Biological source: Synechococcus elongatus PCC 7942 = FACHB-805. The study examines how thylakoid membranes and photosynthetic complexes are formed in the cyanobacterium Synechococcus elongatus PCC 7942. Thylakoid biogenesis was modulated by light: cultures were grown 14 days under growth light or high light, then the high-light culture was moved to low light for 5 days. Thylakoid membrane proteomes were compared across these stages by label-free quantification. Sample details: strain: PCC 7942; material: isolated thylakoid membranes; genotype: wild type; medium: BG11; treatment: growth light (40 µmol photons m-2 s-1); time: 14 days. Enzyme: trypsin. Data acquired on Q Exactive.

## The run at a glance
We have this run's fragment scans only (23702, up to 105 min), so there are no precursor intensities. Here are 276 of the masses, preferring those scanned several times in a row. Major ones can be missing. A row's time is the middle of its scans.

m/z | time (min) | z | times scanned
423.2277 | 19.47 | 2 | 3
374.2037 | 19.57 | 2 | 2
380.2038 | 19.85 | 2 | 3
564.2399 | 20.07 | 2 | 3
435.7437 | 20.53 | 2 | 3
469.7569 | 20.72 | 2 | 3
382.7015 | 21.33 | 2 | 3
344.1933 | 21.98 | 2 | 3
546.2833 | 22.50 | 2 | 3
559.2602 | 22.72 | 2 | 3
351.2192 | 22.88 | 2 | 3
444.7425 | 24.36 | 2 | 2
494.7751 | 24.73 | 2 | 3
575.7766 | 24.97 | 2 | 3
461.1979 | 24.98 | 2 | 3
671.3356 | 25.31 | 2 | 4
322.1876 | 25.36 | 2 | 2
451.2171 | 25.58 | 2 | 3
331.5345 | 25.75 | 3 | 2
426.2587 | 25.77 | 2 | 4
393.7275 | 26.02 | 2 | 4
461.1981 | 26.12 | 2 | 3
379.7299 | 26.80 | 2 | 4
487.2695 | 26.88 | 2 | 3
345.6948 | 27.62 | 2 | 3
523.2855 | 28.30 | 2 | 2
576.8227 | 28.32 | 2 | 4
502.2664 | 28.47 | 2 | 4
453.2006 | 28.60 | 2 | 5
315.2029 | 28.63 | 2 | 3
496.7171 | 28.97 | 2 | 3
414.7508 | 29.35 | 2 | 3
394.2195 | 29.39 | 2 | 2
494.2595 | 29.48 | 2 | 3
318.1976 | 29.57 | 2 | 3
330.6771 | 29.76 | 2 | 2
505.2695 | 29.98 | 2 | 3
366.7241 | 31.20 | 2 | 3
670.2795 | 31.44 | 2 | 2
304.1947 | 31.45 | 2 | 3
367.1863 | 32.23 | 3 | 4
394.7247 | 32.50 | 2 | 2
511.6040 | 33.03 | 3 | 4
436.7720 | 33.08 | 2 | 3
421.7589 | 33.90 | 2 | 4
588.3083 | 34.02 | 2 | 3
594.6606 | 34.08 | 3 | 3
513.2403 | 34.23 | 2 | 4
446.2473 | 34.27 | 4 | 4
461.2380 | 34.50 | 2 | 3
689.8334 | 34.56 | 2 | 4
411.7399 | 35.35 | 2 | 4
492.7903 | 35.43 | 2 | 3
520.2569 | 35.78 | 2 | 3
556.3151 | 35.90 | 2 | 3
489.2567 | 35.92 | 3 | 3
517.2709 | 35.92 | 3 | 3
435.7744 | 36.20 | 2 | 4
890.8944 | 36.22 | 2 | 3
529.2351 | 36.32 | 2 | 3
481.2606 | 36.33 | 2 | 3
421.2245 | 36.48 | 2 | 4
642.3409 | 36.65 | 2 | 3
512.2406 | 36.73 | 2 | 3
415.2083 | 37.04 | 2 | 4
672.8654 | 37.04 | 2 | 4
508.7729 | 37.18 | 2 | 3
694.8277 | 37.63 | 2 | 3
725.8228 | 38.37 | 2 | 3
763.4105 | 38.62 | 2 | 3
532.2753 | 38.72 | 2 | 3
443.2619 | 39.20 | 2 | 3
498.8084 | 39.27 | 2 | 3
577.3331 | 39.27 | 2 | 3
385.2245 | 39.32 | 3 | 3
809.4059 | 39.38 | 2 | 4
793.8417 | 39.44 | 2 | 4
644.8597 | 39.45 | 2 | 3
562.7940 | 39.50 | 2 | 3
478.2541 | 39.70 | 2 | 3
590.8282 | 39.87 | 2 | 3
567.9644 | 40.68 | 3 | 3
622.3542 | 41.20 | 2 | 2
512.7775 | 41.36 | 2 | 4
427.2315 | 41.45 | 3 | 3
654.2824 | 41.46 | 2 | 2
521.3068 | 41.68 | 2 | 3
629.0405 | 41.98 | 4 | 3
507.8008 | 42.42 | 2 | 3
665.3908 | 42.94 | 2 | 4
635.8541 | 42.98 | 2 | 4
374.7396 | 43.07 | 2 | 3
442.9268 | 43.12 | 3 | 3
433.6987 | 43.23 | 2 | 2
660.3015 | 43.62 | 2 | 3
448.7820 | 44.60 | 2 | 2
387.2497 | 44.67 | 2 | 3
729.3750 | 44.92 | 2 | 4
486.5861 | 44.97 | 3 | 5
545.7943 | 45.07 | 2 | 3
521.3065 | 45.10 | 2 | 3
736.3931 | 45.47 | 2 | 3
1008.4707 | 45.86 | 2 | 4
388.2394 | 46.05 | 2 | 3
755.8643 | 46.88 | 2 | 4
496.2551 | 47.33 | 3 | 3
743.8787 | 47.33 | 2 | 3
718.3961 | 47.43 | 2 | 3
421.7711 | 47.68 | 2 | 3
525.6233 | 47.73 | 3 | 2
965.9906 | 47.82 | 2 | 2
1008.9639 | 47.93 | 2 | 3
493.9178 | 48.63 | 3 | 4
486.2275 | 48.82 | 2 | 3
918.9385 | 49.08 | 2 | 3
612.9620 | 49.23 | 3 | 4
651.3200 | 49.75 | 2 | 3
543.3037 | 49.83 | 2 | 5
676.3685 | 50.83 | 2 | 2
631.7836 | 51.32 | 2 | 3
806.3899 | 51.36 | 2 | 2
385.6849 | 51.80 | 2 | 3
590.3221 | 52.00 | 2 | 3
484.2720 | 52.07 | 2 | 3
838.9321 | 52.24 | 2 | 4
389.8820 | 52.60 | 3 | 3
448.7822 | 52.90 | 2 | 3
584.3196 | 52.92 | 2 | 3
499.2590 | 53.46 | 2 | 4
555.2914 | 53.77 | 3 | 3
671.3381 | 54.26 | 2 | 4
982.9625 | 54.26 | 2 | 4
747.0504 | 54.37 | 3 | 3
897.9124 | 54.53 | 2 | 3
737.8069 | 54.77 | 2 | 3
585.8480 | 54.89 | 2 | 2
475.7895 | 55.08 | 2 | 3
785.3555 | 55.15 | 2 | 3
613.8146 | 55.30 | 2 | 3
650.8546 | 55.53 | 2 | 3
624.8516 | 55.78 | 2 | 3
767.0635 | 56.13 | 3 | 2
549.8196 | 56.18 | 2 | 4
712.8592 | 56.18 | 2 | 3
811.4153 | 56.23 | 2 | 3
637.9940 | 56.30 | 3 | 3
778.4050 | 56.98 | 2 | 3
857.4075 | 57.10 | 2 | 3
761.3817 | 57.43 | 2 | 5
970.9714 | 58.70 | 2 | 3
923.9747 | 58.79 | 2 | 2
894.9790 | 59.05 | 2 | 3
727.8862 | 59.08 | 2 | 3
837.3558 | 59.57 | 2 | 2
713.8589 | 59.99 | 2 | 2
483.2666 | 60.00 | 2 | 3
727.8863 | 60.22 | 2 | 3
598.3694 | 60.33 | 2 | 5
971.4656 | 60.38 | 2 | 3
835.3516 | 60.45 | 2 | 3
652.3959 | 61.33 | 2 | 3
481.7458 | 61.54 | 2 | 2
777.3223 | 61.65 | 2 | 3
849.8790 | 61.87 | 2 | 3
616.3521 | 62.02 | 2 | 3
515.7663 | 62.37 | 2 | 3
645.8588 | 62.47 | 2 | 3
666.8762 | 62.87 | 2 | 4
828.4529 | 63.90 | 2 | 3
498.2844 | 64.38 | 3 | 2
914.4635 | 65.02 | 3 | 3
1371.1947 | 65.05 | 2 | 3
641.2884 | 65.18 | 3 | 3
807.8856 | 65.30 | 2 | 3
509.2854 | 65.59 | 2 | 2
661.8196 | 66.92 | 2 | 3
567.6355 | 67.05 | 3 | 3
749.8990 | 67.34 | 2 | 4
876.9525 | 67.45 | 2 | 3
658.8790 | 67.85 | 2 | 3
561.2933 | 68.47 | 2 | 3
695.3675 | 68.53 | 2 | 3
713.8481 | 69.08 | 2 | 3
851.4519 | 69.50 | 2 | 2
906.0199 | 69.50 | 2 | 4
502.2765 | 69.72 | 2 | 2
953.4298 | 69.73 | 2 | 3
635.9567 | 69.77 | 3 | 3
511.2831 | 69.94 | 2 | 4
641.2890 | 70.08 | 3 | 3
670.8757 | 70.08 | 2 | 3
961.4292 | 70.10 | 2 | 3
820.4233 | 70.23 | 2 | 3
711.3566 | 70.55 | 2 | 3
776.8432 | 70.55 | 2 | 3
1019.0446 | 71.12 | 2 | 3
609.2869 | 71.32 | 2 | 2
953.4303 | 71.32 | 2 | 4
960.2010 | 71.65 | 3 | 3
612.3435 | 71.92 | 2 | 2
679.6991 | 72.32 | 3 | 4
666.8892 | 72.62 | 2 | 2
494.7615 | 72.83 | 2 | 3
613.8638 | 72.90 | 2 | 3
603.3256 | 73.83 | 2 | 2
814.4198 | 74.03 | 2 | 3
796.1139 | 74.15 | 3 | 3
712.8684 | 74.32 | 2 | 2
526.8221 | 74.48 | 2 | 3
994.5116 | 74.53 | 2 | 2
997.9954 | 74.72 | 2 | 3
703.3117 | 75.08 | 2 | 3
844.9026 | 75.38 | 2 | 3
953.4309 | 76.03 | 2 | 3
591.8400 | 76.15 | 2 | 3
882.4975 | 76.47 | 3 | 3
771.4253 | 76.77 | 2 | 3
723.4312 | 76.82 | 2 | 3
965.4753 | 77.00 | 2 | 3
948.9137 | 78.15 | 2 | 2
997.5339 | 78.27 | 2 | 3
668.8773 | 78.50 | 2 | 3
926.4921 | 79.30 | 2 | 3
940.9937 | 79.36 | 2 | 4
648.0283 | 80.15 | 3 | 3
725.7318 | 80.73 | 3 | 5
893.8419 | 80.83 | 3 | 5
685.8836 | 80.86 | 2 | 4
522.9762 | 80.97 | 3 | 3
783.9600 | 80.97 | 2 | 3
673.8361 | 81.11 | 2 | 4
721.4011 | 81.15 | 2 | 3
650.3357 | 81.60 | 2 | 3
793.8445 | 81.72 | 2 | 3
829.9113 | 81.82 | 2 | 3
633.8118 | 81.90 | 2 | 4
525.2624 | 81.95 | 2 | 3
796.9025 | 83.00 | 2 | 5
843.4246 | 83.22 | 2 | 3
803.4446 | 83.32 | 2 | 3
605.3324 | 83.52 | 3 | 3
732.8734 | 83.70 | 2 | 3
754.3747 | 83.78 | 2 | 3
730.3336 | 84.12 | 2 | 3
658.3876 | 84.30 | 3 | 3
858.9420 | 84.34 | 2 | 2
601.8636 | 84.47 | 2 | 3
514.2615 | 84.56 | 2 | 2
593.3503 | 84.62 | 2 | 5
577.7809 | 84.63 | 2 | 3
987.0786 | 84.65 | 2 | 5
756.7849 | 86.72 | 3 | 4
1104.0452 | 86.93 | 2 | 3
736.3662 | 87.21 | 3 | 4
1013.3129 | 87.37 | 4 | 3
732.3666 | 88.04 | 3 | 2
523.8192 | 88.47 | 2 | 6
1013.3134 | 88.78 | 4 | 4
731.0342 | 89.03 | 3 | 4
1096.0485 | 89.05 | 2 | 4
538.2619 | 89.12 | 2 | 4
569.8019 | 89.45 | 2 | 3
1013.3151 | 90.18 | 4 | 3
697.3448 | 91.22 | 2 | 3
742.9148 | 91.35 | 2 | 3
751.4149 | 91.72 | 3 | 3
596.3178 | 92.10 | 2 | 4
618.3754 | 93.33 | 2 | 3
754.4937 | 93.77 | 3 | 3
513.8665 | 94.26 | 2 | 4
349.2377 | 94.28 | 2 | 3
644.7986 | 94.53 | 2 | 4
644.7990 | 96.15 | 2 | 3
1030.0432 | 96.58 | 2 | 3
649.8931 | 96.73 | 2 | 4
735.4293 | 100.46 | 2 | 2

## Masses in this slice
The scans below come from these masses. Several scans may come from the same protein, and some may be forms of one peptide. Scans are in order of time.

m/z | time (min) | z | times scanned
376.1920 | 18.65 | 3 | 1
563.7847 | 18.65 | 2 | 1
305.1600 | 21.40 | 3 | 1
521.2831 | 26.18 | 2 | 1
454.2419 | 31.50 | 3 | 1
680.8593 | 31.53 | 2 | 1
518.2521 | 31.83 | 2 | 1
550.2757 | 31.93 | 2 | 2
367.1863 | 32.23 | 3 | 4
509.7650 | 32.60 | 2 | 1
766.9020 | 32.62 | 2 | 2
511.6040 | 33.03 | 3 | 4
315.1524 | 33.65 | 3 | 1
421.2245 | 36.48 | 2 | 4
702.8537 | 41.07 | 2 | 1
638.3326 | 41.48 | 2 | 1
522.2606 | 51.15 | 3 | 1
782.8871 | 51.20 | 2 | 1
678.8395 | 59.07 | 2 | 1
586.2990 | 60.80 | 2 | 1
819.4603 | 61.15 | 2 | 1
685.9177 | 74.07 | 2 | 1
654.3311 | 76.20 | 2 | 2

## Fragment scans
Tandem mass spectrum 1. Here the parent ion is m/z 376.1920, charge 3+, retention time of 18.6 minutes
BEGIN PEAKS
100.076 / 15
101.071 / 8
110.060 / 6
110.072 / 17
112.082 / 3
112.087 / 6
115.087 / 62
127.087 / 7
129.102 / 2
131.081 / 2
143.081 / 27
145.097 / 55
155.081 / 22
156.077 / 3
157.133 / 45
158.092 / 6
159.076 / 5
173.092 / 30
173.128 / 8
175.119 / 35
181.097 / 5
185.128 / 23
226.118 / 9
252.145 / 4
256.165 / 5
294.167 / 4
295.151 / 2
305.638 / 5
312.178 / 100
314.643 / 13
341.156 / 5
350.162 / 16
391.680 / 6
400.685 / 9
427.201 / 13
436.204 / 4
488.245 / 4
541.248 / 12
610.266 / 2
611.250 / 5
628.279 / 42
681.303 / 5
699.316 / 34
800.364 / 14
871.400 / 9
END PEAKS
Rank 1: AAIATASNDHR, 0.99
Source protein: Glutamate-ammonia ligase, glutamine synthetase type III (Synpcc7942_0169, Q31RW8)
What each peak is: [(110.07, "H immonium"), (112.09, "R-NH3 immonium"), (115.09, "a2"), (131.08, "int AS-CO"), (143.08, "b2"), (145.10, "int AT-CO"), (155.08, "int AT-H2O"), (157.13, "int AI-CO"), (158.09, "y1-NH3"), (159.08, "int AS"), (173.09, "int AT"), (175.12, "y1"), (185.13, "int AI"), (256.17, "b3"), (294.17, "y2-H2O"), (295.15, "y2-NH3"), (305.64, "y5-H2O^2"), (312.18, "y2"), (314.64, "y5^2"), (341.16, "y6-H2O^2"), (350.16, "y6^2"), (391.68, "y7-H2O^2"), (400.69, "y7^2"), (427.20, "y3"), (436.20, "y8^2"), (541.25, "y4"), (610.27, "y5-H2O"), (611.25, "y5-NH3"), (628.28, "y5"), (681.30, "y6-H2O"), (699.32, "y6"), (800.36, "y7"), (871.40, "y8")]

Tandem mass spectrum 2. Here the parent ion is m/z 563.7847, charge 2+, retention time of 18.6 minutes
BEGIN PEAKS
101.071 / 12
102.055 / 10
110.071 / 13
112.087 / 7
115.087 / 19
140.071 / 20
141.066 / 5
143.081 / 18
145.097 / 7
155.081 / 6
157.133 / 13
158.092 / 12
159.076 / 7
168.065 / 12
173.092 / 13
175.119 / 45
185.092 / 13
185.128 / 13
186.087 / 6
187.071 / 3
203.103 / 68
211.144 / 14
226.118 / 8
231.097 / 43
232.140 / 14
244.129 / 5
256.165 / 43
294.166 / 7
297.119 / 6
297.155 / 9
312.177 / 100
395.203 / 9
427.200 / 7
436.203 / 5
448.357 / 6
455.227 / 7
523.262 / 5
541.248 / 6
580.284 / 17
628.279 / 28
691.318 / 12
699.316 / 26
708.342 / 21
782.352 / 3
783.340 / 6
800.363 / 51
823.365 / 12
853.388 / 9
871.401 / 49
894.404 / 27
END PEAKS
Same neutral mass as scan 1, in a different charge state and at about the same time. Recurring here: that scan's y2, y3, y4, y5, y6, y7, y8 and y8^2.
Rank 1: AAIATASNDHR, 0.99
Source protein: Glutamate-ammonia ligase, glutamine synthetase type III (Synpcc7942_0169, Q31RW8)
What each peak is: [(110.07, "H immonium"), (112.09, "R-NH3 immonium"), (115.09, "a2"), (141.07, "int AS-H2O"), (143.08, "b2"), (145.10, "int AT-CO"), (155.08, "int AT-H2O"), (157.13, "int AI-CO"), (158.09, "y1-NH3"), (159.08, "int AS"), (173.09, "int AT"), (175.12, "y1"), (185.13, "int AI"), (226.12, "int ATA-H2O"), (244.13, "int ATA"), (256.17, "b3"), (294.17, "y2-H2O"), (312.18, "y2"), (427.20, "y3"), (436.20, "y8^2"), (541.25, "y4"), (628.28, "y5"), (699.32, "y6"), (782.35, "y7-H2O"), (783.34, "y7-NH3"), (800.36, "y7"), (853.39, "y8-H2O"), (871.40, "y8")]
Likely co-fragmented peptide: TEADQGQYGR/2 at m/z 562.75, with b2 231.10, y2 232.14, y3 395.20, y4 523.26, y5 580.28, y6 708.34, y7 823.37, y8 894.40

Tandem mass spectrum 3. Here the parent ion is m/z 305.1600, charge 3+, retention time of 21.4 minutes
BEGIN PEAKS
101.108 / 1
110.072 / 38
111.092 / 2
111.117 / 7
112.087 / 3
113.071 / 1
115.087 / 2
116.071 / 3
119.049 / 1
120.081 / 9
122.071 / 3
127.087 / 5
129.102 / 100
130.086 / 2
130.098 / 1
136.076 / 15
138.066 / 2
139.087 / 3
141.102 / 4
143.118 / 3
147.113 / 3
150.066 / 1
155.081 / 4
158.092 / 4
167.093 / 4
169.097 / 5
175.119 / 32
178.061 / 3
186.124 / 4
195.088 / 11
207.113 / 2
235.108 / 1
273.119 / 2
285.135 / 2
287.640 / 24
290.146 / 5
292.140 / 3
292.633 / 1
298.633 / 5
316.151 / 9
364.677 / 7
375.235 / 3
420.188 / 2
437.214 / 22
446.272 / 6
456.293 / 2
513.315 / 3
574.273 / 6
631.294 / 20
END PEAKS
Rank 1: GKPGHFDR, 0.99
Source protein: Photosystem I P700 chlorophyll a apoprotein A1 (psaA, Q31LJ0)
What each peak is: [(101.11, "K immonium"), (110.07, "H immonium"), (112.09, "R-NH3 immonium"), (120.08, "F immonium"), (127.09, "int PG-CO"), (155.08, "int PG"), (158.09, "y1-NH3"), (167.09, "int GH-CO"), (169.10, "b2-NH3"), (175.12, "y1"), (186.12, "b2"), (195.09, "int GH"), (273.12, "y2-NH3"), (285.14, "int HF"), (287.64, "y4^2"), (290.15, "y2"), (292.14, "int PGH"), (316.15, "y5^2"), (364.68, "y6^2"), (420.19, "y3-NH3"), (437.21, "y3"), (574.27, "y4"), (631.29, "y5")]

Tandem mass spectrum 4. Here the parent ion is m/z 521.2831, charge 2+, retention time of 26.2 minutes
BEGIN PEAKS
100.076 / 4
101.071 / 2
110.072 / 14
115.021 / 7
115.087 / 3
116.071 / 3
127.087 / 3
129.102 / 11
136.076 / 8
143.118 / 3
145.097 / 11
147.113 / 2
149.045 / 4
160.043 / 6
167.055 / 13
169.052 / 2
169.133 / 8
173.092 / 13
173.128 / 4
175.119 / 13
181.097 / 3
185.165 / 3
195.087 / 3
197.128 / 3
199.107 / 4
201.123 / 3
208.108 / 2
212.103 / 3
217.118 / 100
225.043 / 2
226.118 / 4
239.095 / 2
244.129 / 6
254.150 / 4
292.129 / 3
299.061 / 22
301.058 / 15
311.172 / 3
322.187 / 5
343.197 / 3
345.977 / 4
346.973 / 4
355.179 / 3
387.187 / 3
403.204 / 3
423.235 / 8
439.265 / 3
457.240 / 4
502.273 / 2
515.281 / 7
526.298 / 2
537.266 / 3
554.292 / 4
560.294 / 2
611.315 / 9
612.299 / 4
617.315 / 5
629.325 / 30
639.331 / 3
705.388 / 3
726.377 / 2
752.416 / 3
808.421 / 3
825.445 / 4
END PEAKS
Rank 1: ATVDKNPVPT, 0.99
Source protein: Photosystem I P700 chlorophyll a apoprotein A1 (psaA, Q31LJ0)
What each peak is: [(145.10, "a2"), (169.13, "int PV-CO"), (173.09, "b2"), (173.13, "int TV-CO"), (197.13, "int PV"), (199.11, "y2-H2O"), (201.12, "int TV"), (212.10, "int NP"), (217.12, "y2"), (244.13, "int DK"), (254.15, "b3-H2O"), (311.17, "int NPV"), (343.20, "int VDK"), (355.18, "b7-NH3^2"), (387.19, "b4"), (439.27, "int KNPV"), (457.24, "int VDKN"), (515.28, "b5"), (611.32, "b6-H2O"), (612.30, "b6-NH3"), (629.33, "b6"), (726.38, "b7"), (808.42, "b8-NH3"), (825.45, "b8")]

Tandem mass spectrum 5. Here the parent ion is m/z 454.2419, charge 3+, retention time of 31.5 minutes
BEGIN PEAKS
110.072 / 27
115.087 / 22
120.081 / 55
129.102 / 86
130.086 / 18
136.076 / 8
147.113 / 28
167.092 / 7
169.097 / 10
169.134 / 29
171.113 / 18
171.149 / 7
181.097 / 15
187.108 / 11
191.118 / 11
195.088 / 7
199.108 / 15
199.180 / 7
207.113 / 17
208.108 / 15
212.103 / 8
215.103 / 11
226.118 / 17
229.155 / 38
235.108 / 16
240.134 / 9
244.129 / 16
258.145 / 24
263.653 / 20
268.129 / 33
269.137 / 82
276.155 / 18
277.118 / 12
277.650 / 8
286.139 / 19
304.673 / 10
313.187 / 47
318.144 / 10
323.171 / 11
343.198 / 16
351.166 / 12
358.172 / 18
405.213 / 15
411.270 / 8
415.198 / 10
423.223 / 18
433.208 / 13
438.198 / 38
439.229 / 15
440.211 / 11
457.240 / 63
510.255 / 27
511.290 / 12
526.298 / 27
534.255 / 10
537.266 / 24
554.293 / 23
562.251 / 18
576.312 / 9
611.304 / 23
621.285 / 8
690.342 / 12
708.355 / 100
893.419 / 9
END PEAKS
Rank 1: VDKNPVPTSFEK, 0.99
Source protein: Photosystem I P700 chlorophyll a apoprotein A1 (psaA, Q31LJ0)
What each peak is: [(120.08, "F immonium"), (129.10, "y1-H2O"), (130.09, "y1-NH3"), (147.11, "y1"), (171.11, "int PT-CO"), (181.10, "int PT-H2O"), (187.11, "a2"), (199.11, "int PT"), (207.11, "int SF-CO"), (212.10, "int NP"), (215.10, "b2"), (235.11, "int SF"), (244.13, "int DK"), (258.15, "y2-H2O"), (268.13, "int PTS-H2O"), (269.14, "b5-NH3^2"), (276.16, "y2"), (277.12, "int FE"), (277.65, "b5^2"), (286.14, "int PTS"), (343.20, "b3"), (358.17, "int DKN"), (405.21, "y3-H2O"), (423.22, "y3"), (433.21, "int PTSF"), (439.23, "b4-H2O"), (440.21, "b4-NH3"), (457.24, "b4"), (510.26, "y4"), (526.30, "a5"), (537.27, "b5-NH3"), (554.29, "b5"), (562.25, "int PTSFE"), (611.30, "y5"), (690.34, "y6-H2O"), (708.36, "y6")]

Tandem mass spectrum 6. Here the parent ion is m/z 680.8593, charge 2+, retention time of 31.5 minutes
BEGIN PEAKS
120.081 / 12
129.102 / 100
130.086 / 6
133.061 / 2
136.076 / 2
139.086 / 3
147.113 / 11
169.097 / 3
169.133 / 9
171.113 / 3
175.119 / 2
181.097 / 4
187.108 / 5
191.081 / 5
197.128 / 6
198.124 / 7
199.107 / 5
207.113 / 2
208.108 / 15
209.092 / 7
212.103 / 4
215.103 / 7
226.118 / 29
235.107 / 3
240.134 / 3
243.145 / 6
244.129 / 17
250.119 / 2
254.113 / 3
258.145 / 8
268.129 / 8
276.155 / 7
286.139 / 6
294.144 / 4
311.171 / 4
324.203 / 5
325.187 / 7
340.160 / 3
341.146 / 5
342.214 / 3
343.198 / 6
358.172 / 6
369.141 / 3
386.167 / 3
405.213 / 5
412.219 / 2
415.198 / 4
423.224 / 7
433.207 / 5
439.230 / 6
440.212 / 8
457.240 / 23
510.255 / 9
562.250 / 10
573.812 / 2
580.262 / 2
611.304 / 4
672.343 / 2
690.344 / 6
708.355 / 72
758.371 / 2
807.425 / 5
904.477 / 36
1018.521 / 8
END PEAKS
The same neutral mass as scan 5, at another charge and at about the same time. The peaks in common include that scan's b3, b4, y1, y2, y3, y4, y5 and y6.
Rank 1: VDKNPVPTSFEK, 0.99
Source protein: Photosystem I P700 chlorophyll a apoprotein A1 (psaA, Q31LJ0)
What each peak is: [(120.08, "F immonium"), (129.10, "y1-H2O"), (130.09, "y1-NH3"), (147.11, "y1"), (169.13, "int PV-CO"), (171.11, "int PT-CO"), (181.10, "int PT-H2O"), (187.11, "a2"), (197.13, "int PV"), (199.11, "int PT"), (207.11, "int SF-CO"), (212.10, "int NP"), (215.10, "b2"), (235.11, "int SF"), (243.15, "int KN"), (244.13, "int DK"), (258.15, "y2-H2O"), (268.13, "int PTS-H2O"), (276.16, "y2"), (286.14, "int PTS"), (311.17, "int NPV"), (325.19, "b3-H2O"), (343.20, "b3"), (358.17, "int DKN"), (405.21, "y3-H2O"), (423.22, "y3"), (433.21, "int PTSF"), (439.23, "b4-H2O"), (440.21, "b4-NH3"), (457.24, "b4"), (510.26, "y4"), (562.25, "int PTSFE"), (573.81, "y10^2"), (611.30, "y5"), (672.34, "p-NH3^2"), (690.34, "y6-H2O"), (708.36, "y6"), (807.43, "y7"), (904.48, "y8"), (1018.52, "y9")]

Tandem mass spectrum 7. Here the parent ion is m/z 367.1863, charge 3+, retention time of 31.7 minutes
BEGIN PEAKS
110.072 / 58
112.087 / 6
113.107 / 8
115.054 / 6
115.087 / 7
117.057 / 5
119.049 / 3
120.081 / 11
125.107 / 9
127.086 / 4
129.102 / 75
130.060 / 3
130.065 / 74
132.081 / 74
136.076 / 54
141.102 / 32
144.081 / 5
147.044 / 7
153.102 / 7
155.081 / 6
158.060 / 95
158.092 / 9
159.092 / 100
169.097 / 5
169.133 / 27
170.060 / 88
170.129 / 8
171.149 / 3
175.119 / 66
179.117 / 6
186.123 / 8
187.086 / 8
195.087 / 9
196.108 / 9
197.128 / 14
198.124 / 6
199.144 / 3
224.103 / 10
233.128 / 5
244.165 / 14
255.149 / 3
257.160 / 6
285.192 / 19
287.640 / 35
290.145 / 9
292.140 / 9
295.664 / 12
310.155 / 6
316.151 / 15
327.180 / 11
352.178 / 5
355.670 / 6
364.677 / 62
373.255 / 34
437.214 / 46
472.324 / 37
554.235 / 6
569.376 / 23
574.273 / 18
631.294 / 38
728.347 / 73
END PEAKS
Against scan 3, the neutral mass is about 186.08 Da heavier. Recurring here: scan 3's y1, y2, y3, y4, y4^2, y5, y5^2 and y6^2.
Rank 1: WGKPGHFDR, 0.99
Source protein: Photosystem I P700 chlorophyll a apoprotein A1 (psaA, Q31LJ0)
What each peak is: [(110.07, "H immonium"), (112.09, "R-NH3 immonium"), (120.08, "F immonium"), (158.09, "y1-NH3"), (159.09, "W immonium"), (175.12, "y1"), (287.64, "y4^2"), (290.15, "y2"), (292.14, "int PGH"), (316.15, "y5^2"), (355.67, "y6-H2O^2"), (364.68, "y6^2"), (437.21, "y3"), (554.24, "int PGHFD"), (574.27, "y4"), (631.29, "y5"), (728.35, "y6")]

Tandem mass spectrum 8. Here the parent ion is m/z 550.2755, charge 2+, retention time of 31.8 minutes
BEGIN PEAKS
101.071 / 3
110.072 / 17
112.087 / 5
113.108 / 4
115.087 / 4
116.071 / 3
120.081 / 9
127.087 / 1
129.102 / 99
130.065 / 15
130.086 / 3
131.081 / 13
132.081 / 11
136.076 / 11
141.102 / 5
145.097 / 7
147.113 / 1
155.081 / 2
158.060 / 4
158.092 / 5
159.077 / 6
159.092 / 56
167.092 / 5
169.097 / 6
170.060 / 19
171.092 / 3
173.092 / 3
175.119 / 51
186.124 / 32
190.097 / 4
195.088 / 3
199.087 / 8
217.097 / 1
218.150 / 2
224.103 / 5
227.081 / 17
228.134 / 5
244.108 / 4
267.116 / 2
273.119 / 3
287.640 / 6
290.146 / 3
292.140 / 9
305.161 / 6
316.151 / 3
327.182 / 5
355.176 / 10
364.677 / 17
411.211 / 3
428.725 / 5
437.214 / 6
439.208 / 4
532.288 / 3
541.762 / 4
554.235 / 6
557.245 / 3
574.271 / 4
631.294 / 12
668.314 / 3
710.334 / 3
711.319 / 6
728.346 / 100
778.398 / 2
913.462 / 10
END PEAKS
Same neutral mass as scan 7, in a different charge state and at about the same time. The peaks in common include scan 7's y2, y3, y4, y4^2, y5, y5^2, y6 and y6^2.
Rank 1: WGKPGHFDR, 0.99
Source protein: Photosystem I P700 chlorophyll a apoprotein A1 (psaA, Q31LJ0)
What each peak is: [(110.07, "H immonium"), (112.09, "R-NH3 immonium"), (120.08, "F immonium"), (127.09, "int PG-CO"), (155.08, "int PG"), (158.09, "y1-NH3"), (159.09, "W immonium"), (167.09, "int GH-CO"), (175.12, "y1"), (186.12, "int GK"), (195.09, "int GH"), (244.11, "b2"), (273.12, "y2-NH3"), (287.64, "y4^2"), (290.15, "y2"), (292.14, "int PGH"), (316.15, "y5^2"), (355.18, "b3-NH3"), (364.68, "y6^2"), (428.73, "y7^2"), (437.21, "y3"), (439.21, "int PGHF"), (541.76, "p-NH3^2"), (554.24, "int PGHFD"), (557.25, "y4-NH3"), (574.27, "y4"), (631.29, "y5"), (710.33, "y6-H2O"), (711.32, "y6-NH3"), (728.35, "y6"), (913.46, "y8")]

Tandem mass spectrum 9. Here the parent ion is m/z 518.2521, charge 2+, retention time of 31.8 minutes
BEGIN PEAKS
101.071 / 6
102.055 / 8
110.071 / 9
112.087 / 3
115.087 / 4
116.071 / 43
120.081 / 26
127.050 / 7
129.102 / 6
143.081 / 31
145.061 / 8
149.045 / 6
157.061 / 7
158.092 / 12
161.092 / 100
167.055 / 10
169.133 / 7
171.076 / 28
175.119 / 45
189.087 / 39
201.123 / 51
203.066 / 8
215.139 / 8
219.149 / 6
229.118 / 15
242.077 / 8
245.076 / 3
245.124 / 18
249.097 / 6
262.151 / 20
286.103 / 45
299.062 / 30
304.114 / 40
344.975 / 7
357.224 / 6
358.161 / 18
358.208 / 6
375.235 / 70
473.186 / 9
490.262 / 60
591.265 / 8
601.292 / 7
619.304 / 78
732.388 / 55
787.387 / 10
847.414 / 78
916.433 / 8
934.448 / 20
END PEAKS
Rank 1: TSDLEDISR, 0.99
Source protein: Photosystem I P700 chlorophyll a apoprotein A1 (psaA, Q31LJ0)
What each peak is: [(102.06, "E immonium"), (112.09, "R-NH3 immonium"), (158.09, "y1-NH3"), (161.09, "a2"), (171.08, "b2-H2O"), (175.12, "y1"), (189.09, "b2"), (201.12, "int IS"), (203.07, "int SD"), (229.12, "int DL"), (245.08, "int ED"), (245.12, "y2-NH3"), (262.15, "y2"), (286.10, "b3-H2O"), (304.11, "b3"), (357.22, "y3-H2O"), (358.16, "int DLE"), (358.21, "y3-NH3"), (375.24, "y3"), (473.19, "int DLED"), (490.26, "y4"), (601.29, "y5-H2O"), (619.30, "y5"), (732.39, "y6"), (847.41, "y7"), (916.43, "y8-H2O"), (934.45, "y8")]

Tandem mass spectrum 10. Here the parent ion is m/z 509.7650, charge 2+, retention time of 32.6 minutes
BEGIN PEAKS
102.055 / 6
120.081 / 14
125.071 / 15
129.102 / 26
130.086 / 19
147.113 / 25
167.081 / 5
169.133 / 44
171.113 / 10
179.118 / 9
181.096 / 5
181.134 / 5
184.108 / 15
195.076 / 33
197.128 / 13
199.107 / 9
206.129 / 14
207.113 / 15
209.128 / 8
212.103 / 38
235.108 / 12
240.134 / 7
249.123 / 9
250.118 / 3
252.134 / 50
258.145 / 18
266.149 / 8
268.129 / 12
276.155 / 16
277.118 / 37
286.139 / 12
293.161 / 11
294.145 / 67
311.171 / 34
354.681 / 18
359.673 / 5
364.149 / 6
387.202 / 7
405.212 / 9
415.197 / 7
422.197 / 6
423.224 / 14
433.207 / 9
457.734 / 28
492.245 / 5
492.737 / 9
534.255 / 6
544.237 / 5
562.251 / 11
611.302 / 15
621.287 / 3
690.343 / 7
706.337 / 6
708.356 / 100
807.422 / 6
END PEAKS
Against scan 5, the neutral mass is about 342.19 Da lighter. Recurring here: scan 5's y1, y2, y3, y5 and y6. Moved by the same mass: scan 5's b5 to 212.10 (b2 here).
Rank 1: NPVPTSFEK, 0.99
Source protein: Photosystem I P700 chlorophyll a apoprotein A1 (psaA, Q31LJ0)
What each peak is: [(102.06, "E immonium"), (120.08, "F immonium"), (129.10, "y1-H2O"), (130.09, "y1-NH3"), (147.11, "y1"), (169.13, "int PV-CO"), (171.11, "int PT-CO"), (181.10, "int PT-H2O"), (184.11, "a2"), (195.08, "b2-NH3"), (197.13, "int PV"), (199.11, "int PT"), (207.11, "int SF-CO"), (212.10, "b2"), (235.11, "int SF"), (249.12, "int FE-CO"), (258.15, "y2-H2O"), (268.13, "int PTS-H2O"), (276.16, "y2"), (277.12, "int FE"), (286.14, "int PTS"), (293.16, "b3-H2O"), (294.15, "b3-NH3"), (311.17, "b3"), (354.68, "y6^2"), (364.15, "int SFE"), (405.21, "y3-H2O"), (423.22, "y3"), (433.21, "int PTSF"), (492.25, "b5-NH3"), (562.25, "int PTSFE"), (611.30, "y5"), (690.34, "y6-H2O"), (708.36, "y6"), (807.42, "y7")]

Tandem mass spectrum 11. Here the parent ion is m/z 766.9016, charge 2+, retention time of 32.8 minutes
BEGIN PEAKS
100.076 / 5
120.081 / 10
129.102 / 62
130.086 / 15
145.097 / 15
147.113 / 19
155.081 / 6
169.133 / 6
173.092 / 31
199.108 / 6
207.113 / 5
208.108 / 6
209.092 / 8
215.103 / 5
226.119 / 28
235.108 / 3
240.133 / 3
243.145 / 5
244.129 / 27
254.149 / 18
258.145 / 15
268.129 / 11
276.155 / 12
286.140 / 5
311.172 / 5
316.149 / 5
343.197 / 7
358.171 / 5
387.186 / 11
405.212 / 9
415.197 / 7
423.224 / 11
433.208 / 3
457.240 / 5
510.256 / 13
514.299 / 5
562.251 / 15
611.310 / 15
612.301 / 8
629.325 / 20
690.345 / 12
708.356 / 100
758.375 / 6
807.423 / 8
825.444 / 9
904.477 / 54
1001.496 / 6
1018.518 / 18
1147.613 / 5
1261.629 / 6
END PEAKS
Compared with scan 6, this peptide measures about 172.08 Da heavier. The peaks in common include scan 6's y1, y2, y3, y4, y6, y7, y8 and y9. Moved by the same mass: that scan's b2 to 387.19 (b4 here), b4 to 629.33 (b6 here).
Rank 1: ATVDKNPVPTSFEK, 0.99
Source protein: Photosystem I P700 chlorophyll a apoprotein A1 (psaA, Q31LJ0)
What each peak is: [(120.08, "F immonium"), (129.10, "y1-H2O"), (130.09, "y1-NH3"), (145.10, "a2"), (147.11, "y1"), (155.08, "b2-H2O"), (173.09, "b2"), (199.11, "int PT"), (207.11, "int SF-CO"), (215.10, "int VD"), (235.11, "int SF"), (243.15, "int KN"), (244.13, "int DK"), (254.15, "b3-H2O"), (258.15, "y2-H2O"), (268.13, "int PTS-H2O"), (276.16, "y2"), (286.14, "int PTS"), (311.17, "int NPV"), (316.15, "int TVD"), (343.20, "int VDK"), (358.17, "int DKN"), (387.19, "b4"), (405.21, "y3-H2O"), (423.22, "y3"), (433.21, "int PTSF"), (457.24, "int VDKN"), (510.26, "y4"), (562.25, "int PTSFE"), (612.30, "b6-NH3"), (629.33, "b6"), (690.35, "y6-H2O"), (708.36, "y6"), (807.42, "y7"), (825.44, "b8"), (904.48, "y8"), (1001.50, "y9-NH3"), (1018.52, "y9"), (1261.63, "y11")]

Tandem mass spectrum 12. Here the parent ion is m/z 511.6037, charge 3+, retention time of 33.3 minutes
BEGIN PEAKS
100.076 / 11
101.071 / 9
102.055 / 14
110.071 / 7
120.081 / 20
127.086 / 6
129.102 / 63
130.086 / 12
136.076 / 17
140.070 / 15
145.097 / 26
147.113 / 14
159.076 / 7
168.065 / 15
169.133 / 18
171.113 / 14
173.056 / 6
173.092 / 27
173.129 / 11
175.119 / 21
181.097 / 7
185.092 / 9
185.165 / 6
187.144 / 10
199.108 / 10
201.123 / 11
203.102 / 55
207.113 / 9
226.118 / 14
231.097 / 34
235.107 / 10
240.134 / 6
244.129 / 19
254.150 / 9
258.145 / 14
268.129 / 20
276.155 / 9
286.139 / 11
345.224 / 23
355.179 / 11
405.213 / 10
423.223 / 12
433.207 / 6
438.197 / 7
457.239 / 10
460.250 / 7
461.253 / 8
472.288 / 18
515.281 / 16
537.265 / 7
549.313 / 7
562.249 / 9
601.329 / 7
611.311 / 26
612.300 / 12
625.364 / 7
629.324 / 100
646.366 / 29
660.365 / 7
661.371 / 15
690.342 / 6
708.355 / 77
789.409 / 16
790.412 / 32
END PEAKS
The same neutral mass as scan 11, at another charge and at about the same time. Recurring here: scan 11's b2, b6, y1, y2, y3 and y6.
Rank 1: ATVDKNPVPTSFEK, 0.98
Source protein: Photosystem I P700 chlorophyll a apoprotein A1 (psaA, Q31LJ0)
What each peak is: [(102.06, "E immonium"), (120.08, "F immonium"), (129.10, "y1-H2O"), (130.09, "y1-NH3"), (145.10, "a2"), (147.11, "y1"), (171.11, "int PT-CO"), (173.09, "b2"), (173.13, "int TV-CO"), (181.10, "int PT-H2O"), (199.11, "int PT"), (201.12, "int TV"), (207.11, "int SF-CO"), (235.11, "int SF"), (244.13, "int DK"), (254.15, "b3-H2O"), (258.15, "b5^2"), (268.13, "int PTS-H2O"), (276.16, "y2"), (286.14, "int PTS"), (355.18, "b7-NH3^2"), (405.21, "y3-H2O"), (423.22, "y3"), (433.21, "int PTSF"), (457.24, "int VDKN"), (515.28, "b5"), (562.25, "int PTSFE"), (601.33, "a6"), (612.30, "b6-NH3"), (629.32, "b6"), (690.34, "y6-H2O"), (708.36, "y6"), (789.41, "y7-H2O")]

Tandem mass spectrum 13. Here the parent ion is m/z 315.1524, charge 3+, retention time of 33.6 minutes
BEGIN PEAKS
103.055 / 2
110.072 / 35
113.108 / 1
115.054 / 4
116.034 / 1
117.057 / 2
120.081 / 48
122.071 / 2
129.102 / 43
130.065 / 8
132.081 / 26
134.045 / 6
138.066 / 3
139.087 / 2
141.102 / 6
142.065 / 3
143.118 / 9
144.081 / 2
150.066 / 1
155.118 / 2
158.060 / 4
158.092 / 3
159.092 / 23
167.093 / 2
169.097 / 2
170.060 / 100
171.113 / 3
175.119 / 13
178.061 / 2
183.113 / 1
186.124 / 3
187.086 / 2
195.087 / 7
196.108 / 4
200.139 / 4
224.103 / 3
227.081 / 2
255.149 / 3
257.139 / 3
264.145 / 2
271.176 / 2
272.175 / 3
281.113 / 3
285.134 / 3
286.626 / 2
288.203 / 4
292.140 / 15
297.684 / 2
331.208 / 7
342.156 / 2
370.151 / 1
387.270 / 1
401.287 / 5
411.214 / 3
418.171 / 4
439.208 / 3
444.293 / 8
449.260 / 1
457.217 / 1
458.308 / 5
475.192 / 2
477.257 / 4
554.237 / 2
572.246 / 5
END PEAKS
Against scan 8, the neutral mass is about 156.10 Da lighter. Moved by the same mass: that scan's y2 to 134.05 (y1 here), y3 to 281.11 (y2 here), y4 to 418.17 (y3 here), y5 to 475.19 (y4 here), y6 to 572.25 (y5 here).
Rank 1: WGKPGHFD, 0.90
Source protein: Photosystem I P700 chlorophyll a apoprotein A1 (psaA, Q31LJ0)
What each peak is: [(110.07, "H immonium"), (116.03, "y1-H2O"), (120.08, "F immonium"), (134.05, "y1"), (159.09, "W immonium"), (281.11, "y2"), (286.63, "y5^2"), (292.14, "int PGH"), (342.16, "int GHF"), (418.17, "y3"), (439.21, "int PGHF"), (475.19, "y4"), (554.24, "y5-H2O"), (572.25, "y5")]

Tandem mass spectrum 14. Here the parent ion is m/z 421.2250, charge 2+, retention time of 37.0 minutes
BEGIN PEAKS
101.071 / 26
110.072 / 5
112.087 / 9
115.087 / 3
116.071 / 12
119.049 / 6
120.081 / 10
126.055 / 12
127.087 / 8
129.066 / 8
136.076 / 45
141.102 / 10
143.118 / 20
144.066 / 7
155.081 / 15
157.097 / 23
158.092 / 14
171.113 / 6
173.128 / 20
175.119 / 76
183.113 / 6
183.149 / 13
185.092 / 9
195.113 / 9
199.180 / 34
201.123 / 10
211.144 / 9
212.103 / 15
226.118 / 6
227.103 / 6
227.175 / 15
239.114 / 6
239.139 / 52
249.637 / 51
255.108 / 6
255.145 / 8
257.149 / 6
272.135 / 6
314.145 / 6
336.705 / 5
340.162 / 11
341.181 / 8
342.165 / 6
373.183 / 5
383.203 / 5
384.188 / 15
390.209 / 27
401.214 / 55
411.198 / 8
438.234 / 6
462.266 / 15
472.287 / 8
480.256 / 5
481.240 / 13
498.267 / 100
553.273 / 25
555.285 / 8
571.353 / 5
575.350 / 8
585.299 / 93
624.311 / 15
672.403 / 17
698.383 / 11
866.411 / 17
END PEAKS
Rank 1: [+42.0106]-TISPPER, 0.99
Source protein: Photosystem I P700 chlorophyll a apoprotein A1 (psaA, Q31LJ0)
What each peak is: [(112.09, "R-NH3 immonium"), (116.07, "a1"), (144.07, "b1"), (157.10, "int SP-CO"), (158.09, "y1-NH3"), (173.13, "int IS-CO"), (175.12, "y1"), (183.11, "int IS-H2O"), (185.09, "int SP"), (195.11, "int PP"), (201.12, "int IS"), (227.10, "int PE"), (239.14, "b2-H2O"), (249.64, "y4^2"), (257.15, "b2"), (341.18, "y6-NH3^2"), (383.20, "y3-H2O"), (384.19, "y3-NH3"), (401.21, "y3"), (480.26, "y4-H2O"), (481.24, "y4-NH3"), (498.27, "y4"), (585.30, "y5"), (698.38, "y6")]

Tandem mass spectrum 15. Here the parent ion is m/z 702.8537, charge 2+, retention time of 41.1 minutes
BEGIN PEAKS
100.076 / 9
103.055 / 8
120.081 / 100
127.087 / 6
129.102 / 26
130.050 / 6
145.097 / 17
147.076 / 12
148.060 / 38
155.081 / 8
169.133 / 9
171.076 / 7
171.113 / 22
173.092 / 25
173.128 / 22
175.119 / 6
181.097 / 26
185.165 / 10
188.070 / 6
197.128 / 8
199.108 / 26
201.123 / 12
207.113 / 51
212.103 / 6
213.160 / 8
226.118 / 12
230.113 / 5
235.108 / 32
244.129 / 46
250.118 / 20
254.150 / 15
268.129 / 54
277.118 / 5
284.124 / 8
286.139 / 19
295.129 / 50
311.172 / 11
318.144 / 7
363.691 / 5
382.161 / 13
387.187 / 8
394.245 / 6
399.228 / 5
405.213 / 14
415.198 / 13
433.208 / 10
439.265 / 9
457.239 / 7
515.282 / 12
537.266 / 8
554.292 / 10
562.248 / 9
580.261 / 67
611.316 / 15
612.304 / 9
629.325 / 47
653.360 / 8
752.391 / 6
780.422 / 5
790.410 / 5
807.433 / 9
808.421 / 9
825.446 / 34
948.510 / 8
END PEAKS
Relative to scan 11, this peptide measures about 128.10 Da lighter. Recurring here: scan 11's b2, b4, b6 and b8. Moved by the same mass: that scan's y2 to 148.06 (y1 here), y3 to 295.13 (y2 here), y4 to 382.16 (y3 here), y6 to 580.26 (y5 here).
Rank 1: ATVDKNPVPTSFE, 0.99
Source protein: Photosystem I P700 chlorophyll a apoprotein A1 (psaA, Q31LJ0)
What each peak is: [(120.08, "F immonium"), (130.05, "y1-H2O"), (145.10, "a2"), (148.06, "y1"), (155.08, "b2-H2O"), (169.13, "int PV-CO"), (171.11, "int PT-CO"), (173.09, "b2"), (173.13, "int TV-CO"), (181.10, "int PT-H2O"), (197.13, "int PV"), (199.11, "int PT"), (201.12, "int TV"), (207.11, "int SF-CO"), (212.10, "int NP"), (235.11, "int SF"), (244.13, "int DK"), (254.15, "b3-H2O"), (268.13, "int PTS-H2O"), (277.12, "y2-H2O"), (286.14, "int PTS"), (295.13, "y2"), (311.17, "int NPV"), (363.69, "b7^2"), (382.16, "y3"), (387.19, "b4"), (433.21, "int PTSF"), (439.27, "int KNPV"), (457.24, "int VDKN"), (515.28, "b5"), (562.25, "y5-H2O"), (580.26, "y5"), (611.32, "b6-H2O"), (612.30, "b6-NH3"), (629.33, "b6"), (807.43, "b8-H2O"), (808.42, "b8-NH3"), (825.45, "b8")]

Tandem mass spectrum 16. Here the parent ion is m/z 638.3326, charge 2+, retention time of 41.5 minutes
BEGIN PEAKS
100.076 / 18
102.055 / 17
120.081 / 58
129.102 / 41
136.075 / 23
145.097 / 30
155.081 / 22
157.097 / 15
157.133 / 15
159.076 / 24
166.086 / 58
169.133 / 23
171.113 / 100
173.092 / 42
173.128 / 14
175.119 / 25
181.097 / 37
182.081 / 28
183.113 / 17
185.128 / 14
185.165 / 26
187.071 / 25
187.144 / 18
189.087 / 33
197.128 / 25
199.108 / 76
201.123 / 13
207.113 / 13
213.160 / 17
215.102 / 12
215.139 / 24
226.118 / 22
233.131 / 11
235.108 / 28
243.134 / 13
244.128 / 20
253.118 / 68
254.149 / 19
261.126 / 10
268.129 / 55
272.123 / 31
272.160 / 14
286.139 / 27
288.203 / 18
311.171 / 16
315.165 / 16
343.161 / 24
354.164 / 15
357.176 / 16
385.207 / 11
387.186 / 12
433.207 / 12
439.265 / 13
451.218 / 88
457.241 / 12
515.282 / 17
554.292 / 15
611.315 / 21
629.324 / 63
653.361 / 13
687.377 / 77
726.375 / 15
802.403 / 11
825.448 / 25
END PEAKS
Against scan 15, the neutral mass is about 129.04 Da lighter. The peaks in common include that scan's b2, b4, b5, b6 and b8. Shifted by that mass: that scan's y2 to 166.09 (y1 here), y3 to 253.12 (y2 here), y5 to 451.22 (y4 here).
Rank 1: ATVDKNPVPTSF, 0.99
Source protein: Photosystem I P700 chlorophyll a apoprotein A1 (psaA, Q31LJ0)
What each peak is: [(120.08, "F immonium"), (145.10, "a2"), (155.08, "b2-H2O"), (166.09, "y1"), (173.09, "b2"), (235.11, "y2-H2O"), (253.12, "y2"), (254.15, "b3-H2O"), (268.13, "int PTS-H2O"), (272.16, "b3"), (286.14, "int PTS"), (311.17, "int NPV"), (315.17, "b6^2"), (354.16, "y3"), (385.21, "int VPTS"), (387.19, "b4"), (433.21, "y4-H2O"), (439.27, "int KNPV"), (451.22, "y4"), (457.24, "int VDKN"), (515.28, "b5"), (611.32, "b6-H2O"), (629.32, "b6"), (726.38, "b7"), (825.45, "b8")]

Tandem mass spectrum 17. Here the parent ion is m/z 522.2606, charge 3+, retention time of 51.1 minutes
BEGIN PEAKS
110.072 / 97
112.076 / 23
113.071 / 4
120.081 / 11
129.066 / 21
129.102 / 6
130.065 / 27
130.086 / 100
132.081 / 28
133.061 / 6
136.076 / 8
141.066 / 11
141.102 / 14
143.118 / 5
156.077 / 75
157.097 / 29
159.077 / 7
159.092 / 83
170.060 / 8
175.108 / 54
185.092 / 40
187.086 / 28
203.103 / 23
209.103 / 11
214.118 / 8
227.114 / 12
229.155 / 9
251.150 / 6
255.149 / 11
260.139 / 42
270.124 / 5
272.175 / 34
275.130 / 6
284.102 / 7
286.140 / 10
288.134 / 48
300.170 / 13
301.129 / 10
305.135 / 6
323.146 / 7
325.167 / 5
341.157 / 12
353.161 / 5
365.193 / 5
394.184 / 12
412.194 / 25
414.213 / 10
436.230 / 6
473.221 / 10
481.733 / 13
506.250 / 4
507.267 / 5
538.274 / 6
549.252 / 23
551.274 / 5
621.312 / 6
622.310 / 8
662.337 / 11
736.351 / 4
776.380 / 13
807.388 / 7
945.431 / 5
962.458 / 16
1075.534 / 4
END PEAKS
Rank 1: TTTWIWNLHANAH, 0.99
Source protein: Photosystem I P700 chlorophyll a apoprotein A1 (psaA, Q31LJ0)
What each peak is: [(110.07, "H immonium"), (156.08, "y1"), (159.09, "W immonium"), (175.11, "a2"), (185.09, "b2-H2O"), (203.10, "b2"), (209.10, "y2-H2O"), (227.11, "y2"), (251.15, "int LH"), (260.14, "int TW-CO"), (270.12, "int TW-H2O"), (272.18, "int WI-CO"), (275.13, "y5^2"), (286.14, "b3-H2O"), (288.13, "int TW"), (300.17, "int WI"), (301.13, "int WN"), (323.15, "y3-H2O"), (341.16, "y3"), (365.19, "int NLH"), (394.18, "y4-H2O"), (412.19, "y4"), (414.21, "int IWN"), (436.23, "int NLHA"), (473.22, "y8-NH3^2"), (481.73, "y8^2"), (538.27, "y9^2"), (549.25, "y5"), (551.27, "int WNLH"), (662.34, "y6"), (776.38, "y7"), (945.43, "y8-NH3"), (962.46, "y8"), (1075.53, "y9")]

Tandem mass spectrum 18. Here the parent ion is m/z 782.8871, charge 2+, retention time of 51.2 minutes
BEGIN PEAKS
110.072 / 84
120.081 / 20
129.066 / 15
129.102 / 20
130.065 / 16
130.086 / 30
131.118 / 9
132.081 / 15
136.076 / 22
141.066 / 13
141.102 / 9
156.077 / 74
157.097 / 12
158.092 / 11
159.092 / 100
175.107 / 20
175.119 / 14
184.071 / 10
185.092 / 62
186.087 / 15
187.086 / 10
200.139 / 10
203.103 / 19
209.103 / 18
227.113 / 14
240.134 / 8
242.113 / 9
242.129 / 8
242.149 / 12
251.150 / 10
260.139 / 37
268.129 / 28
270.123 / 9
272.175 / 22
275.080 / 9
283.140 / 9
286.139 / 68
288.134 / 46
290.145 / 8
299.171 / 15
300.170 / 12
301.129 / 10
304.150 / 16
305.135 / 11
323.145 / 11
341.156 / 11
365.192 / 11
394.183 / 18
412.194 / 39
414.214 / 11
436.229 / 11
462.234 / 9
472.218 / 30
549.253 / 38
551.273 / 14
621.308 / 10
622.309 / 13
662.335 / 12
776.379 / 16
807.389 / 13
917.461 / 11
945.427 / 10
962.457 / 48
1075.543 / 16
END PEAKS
Same neutral mass as scan 17, in a different charge state and at about the same time. The peaks in common include scan 17's y2, y3, y4, y5, y6, y7, y8 and y9.
Rank 1: TTTWIWNLHANAH, 0.99
Source protein: Photosystem I P700 chlorophyll a apoprotein A1 (psaA, Q31LJ0)
What each peak is: [(110.07, "H immonium"), (156.08, "y1"), (158.09, "int AN-CO"), (159.09, "W immonium"), (175.11, "a2"), (185.09, "b2-H2O"), (186.09, "int AN"), (203.10, "b2"), (209.10, "y2-H2O"), (227.11, "y2"), (251.15, "int LH"), (260.14, "int TW-CO"), (270.12, "int TW-H2O"), (272.18, "int WI-CO"), (286.14, "b3-H2O"), (288.13, "int TW"), (300.17, "int WI"), (301.13, "int WN"), (304.15, "b3"), (323.15, "y3-H2O"), (341.16, "y3"), (365.19, "int NLH"), (394.18, "y4-H2O"), (412.19, "y4"), (414.21, "int IWN"), (436.23, "int NLHA"), (472.22, "b4-H2O"), (549.25, "y5"), (551.27, "int WNLH"), (662.34, "y6"), (776.38, "y7"), (945.43, "y8-NH3"), (962.46, "y8"), (1075.54, "y9")]

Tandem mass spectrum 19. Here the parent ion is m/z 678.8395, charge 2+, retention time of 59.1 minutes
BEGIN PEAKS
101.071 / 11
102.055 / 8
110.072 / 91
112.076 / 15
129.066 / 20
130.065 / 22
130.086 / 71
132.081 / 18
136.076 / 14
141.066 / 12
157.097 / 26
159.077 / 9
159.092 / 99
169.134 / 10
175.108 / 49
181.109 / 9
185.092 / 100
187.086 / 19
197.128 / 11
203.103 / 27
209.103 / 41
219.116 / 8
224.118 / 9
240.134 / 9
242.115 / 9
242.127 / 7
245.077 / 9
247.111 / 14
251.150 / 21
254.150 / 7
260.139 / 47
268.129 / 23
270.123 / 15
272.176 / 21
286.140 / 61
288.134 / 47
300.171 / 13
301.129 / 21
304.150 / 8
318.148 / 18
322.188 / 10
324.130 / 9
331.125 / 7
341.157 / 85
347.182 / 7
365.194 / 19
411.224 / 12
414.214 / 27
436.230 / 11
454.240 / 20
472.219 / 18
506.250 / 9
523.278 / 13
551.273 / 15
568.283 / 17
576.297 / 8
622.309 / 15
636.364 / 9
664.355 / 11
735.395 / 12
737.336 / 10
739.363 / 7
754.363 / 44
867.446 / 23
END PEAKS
Relative to scan 18, the neutral mass is about 208.10 Da lighter. The peaks in common include that scan's b2 and b3. Shifted by that mass: that scan's y5 to 341.16 (y3 here), y6 to 454.24 (y4 here), y7 to 568.28 (y5 here), y8 to 754.36 (y6 here), y9 to 867.45 (y7 here).
Rank 1: TTTWIWNLHAN, 0.99
Source protein: Photosystem I P700 chlorophyll a apoprotein A1 (psaA, Q31LJ0)
What each peak is: [(110.07, "H immonium"), (159.09, "W immonium"), (175.11, "a2"), (181.11, "int HA-CO"), (185.09, "b2-H2O"), (203.10, "b2"), (209.10, "int HA"), (251.15, "int LH"), (260.14, "int TW-CO"), (270.12, "int TW-H2O"), (272.18, "int WI-CO"), (286.14, "b3-H2O"), (288.13, "int TW"), (300.17, "int WI"), (301.13, "int WN"), (304.15, "b3"), (322.19, "int LHA"), (324.13, "y3-NH3"), (341.16, "y3"), (365.19, "int NLH"), (414.21, "int IWN"), (436.23, "y4-H2O"), (454.24, "y4"), (472.22, "b4-H2O"), (551.27, "int WNLH"), (568.28, "y5"), (737.34, "y6-NH3"), (754.36, "y6"), (867.45, "y7")]

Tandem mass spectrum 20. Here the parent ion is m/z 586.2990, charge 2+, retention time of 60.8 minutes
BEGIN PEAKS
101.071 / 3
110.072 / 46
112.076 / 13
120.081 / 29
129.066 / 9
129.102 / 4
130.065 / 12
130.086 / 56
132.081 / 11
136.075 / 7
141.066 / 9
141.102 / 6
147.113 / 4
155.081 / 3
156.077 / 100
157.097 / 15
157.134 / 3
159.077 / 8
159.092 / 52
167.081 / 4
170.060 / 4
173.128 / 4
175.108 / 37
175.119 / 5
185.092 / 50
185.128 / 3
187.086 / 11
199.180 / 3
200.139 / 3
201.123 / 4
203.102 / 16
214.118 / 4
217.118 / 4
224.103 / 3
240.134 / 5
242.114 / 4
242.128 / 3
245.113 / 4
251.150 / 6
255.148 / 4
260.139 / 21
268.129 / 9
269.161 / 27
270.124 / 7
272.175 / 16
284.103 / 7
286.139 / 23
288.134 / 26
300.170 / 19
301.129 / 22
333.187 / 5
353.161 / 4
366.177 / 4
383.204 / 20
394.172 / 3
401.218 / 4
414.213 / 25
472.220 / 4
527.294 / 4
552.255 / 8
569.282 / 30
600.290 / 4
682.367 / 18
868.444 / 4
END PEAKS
Compared with scan 19, this peptide measures about 185.08 Da lighter. The peaks in common include scan 19's b2. Shifted by that mass: scan 19's y3 to 156.08 (y1 here), y4 to 269.16 (y2 here), y5 to 383.20 (y3 here), y6 to 569.28 (y4 here), y7 to 682.37 (y5 here).
Rank 1: TTTWIWNLH, 0.99
Source protein: Photosystem I P700 chlorophyll a apoprotein A1 (psaA, Q31LJ0)
What each peak is: [(110.07, "H immonium"), (156.08, "y1"), (159.09, "W immonium"), (175.11, "a2"), (185.09, "b2-H2O"), (203.10, "b2"), (251.15, "y2-H2O"), (260.14, "int TW-CO"), (269.16, "y2"), (270.12, "int TW-H2O"), (272.18, "int WI-CO"), (286.14, "b3-H2O"), (288.13, "int TW"), (300.17, "int WI"), (301.13, "int WN"), (366.18, "y3-NH3"), (383.20, "y3"), (401.22, "int TWI"), (414.21, "int IWN"), (472.22, "b4-H2O"), (527.29, "int IWNL"), (552.26, "y4-NH3"), (569.28, "y4"), (600.29, "int WIWN"), (682.37, "y5"), (868.44, "y6")]

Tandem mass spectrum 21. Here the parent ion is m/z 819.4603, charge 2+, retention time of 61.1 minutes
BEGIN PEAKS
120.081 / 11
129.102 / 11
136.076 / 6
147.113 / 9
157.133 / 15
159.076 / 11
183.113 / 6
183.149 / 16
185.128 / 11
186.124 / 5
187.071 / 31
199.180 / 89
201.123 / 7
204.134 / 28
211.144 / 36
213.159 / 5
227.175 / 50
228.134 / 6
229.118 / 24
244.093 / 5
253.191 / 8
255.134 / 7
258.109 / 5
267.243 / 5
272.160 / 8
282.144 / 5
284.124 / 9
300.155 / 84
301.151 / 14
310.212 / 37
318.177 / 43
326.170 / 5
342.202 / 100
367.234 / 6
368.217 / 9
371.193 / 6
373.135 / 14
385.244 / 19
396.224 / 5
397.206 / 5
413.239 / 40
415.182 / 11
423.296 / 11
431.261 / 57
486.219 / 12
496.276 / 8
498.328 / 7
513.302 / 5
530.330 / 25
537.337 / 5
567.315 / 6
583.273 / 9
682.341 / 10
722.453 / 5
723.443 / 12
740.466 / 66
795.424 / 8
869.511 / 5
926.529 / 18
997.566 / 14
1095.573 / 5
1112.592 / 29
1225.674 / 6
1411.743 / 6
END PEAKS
Rank 1: LLDAIDAGEPLVLNGK, 0.99
Source protein: Photosystem I P700 chlorophyll a apoprotein A1 (psaA, Q31LJ0)
What each peak is: [(129.10, "y1-H2O"), (147.11, "y1"), (157.13, "int AI-CO"), (159.08, "int DA-CO"), (183.15, "int PL-CO"), (185.13, "int AI"), (186.12, "y2-H2O"), (187.07, "int DA"), (199.18, "a2"), (201.12, "int LD-CO"), (204.13, "y2"), (211.14, "int PL"), (213.16, "int LV"), (227.18, "b2"), (228.13, "int LN"), (229.12, "int LD"), (244.09, "int DAG"), (258.11, "int AGE"), (284.12, "int GEP"), (300.16, "int LDA"), (301.15, "y3-NH3"), (310.21, "int PLV"), (318.18, "y3"), (342.20, "b3"), (371.19, "int AIDA"), (373.14, "int DAGE"), (385.24, "a4"), (397.21, "int GEPL"), (413.24, "b4"), (415.18, "int DAID"), (423.30, "int PLVL"), (431.26, "y4"), (513.30, "y5-NH3"), (530.33, "y5"), (537.34, "int PLVLN"), (723.44, "y7-NH3"), (740.47, "y7"), (869.51, "y8"), (926.53, "y9"), (997.57, "y10"), (1095.57, "y11-NH3"), (1112.59, "y11"), (1225.67, "y12"), (1411.74, "y14")]

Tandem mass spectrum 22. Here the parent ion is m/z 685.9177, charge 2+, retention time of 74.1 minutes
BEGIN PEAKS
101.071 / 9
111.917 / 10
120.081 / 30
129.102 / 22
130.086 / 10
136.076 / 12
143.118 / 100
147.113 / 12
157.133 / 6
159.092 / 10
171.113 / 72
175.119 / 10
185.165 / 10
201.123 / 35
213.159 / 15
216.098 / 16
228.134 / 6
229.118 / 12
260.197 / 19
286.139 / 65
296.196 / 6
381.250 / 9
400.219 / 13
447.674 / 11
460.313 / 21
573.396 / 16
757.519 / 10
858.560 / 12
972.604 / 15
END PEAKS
Rank 1: GLDLNTAILTVLK, 0.99
Source protein: Glutamate-ammonia ligase, glutamine synthetase type III (Synpcc7942_0169, Q31RW8)
What each peak is: [(129.10, "y1-H2O"), (130.09, "y1-NH3"), (143.12, "a2"), (147.11, "y1"), (171.11, "b2"), (185.17, "int VL-CO"), (201.12, "int TV"), (213.16, "int VL"), (216.10, "int NT"), (228.13, "int LN"), (229.12, "int LD"), (260.20, "y2"), (286.14, "b3"), (400.22, "int LNTA"), (460.31, "y4"), (573.40, "y5"), (757.52, "y7"), (858.56, "y8"), (972.60, "y9")]

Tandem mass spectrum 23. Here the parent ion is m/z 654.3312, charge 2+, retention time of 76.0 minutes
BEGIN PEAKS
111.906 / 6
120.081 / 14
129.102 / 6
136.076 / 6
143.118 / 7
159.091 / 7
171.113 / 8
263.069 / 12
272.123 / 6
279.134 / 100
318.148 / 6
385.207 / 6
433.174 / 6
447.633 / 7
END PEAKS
Rank 1: GIM[+15.9949]DLGVDVLPY, 0.65
Source protein: Glutamate-ammonia ligase, glutamine synthetase type III (Synpcc7942_0169, Q31RW8), if the peptide is right
What each peak is: [(136.08, "Y immonium"), (143.12, "a2"), (171.11, "b2"), (263.07, "int M[+15.9949]D"), (272.12, "int GVD"), (279.13, "y2"), (318.15, "b3"), (385.21, "int DLGV"), (433.17, "b4")]

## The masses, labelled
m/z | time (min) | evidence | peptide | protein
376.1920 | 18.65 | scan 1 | AAIATASNDHR | Glutamate-ammonia ligase, glutamine synthetase type III (Q31RW8)
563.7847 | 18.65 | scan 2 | AAIATASNDHR | Glutamate-ammonia ligase, glutamine synthetase type III (Q31RW8)
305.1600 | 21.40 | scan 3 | GKPGHFDR | psaA
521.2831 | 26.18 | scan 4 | ATVDKNPVPT | psaA
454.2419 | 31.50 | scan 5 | VDKNPVPTSFEK | psaA
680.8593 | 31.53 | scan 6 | VDKNPVPTSFEK | psaA
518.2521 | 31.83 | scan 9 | TSDLEDISR | psaA
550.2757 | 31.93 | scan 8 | WGKPGHFDR | psaA
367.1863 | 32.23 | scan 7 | WGKPGHFDR | psaA
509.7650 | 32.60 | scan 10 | NPVPTSFEK | psaA
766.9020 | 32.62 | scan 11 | ATVDKNPVPTSFEK | psaA
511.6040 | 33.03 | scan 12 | ATVDKNPVPTSFEK | psaA
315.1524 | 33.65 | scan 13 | WGKPGHFD | psaA
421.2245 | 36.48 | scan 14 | [+42.0106]-TISPPER | psaA
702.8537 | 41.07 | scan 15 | ATVDKNPVPTSFE | psaA
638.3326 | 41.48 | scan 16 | ATVDKNPVPTSF | psaA
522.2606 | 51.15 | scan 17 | TTTWIWNLHANAH | psaA
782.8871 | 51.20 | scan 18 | TTTWIWNLHANAH | psaA
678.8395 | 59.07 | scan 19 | TTTWIWNLHAN | psaA
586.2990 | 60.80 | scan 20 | TTTWIWNLH | psaA
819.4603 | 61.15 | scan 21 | LLDAIDAGEPLVLNGK | psaA
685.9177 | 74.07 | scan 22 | GLDLNTAILTVLK | Glutamate-ammonia ligase, glutamine synthetase type III (Q31RW8)
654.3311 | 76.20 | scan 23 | GIM[+15.9949]DLGVDVLPY (uncertain) | Glutamate-ammonia ligase, glutamine synthetase type III (Q31RW8), if the peptide is right

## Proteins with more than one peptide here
- Scans 1, 2 and 22: 2 peptides of Glutamate-ammonia ligase, glutamine synthetase type III (Synpcc7942_0169, Q31RW8). These scans cover residues 394-404 and 514-526 of its 723 residues. Scan 23 may belong here too.
- Scans 3, 4, 5, 6, 7, 8, 9, 10, 11, 12, 13, 14, 15, 16, 17, 18, 19, 20 and 21: 15 peptides of Photosystem I P700 chlorophyll a apoprotein A1 (psaA, Q31LJ0). These scans cover residues 2-8, 14-36, 44-56, 62-70 and 226-241 of its 763 residues.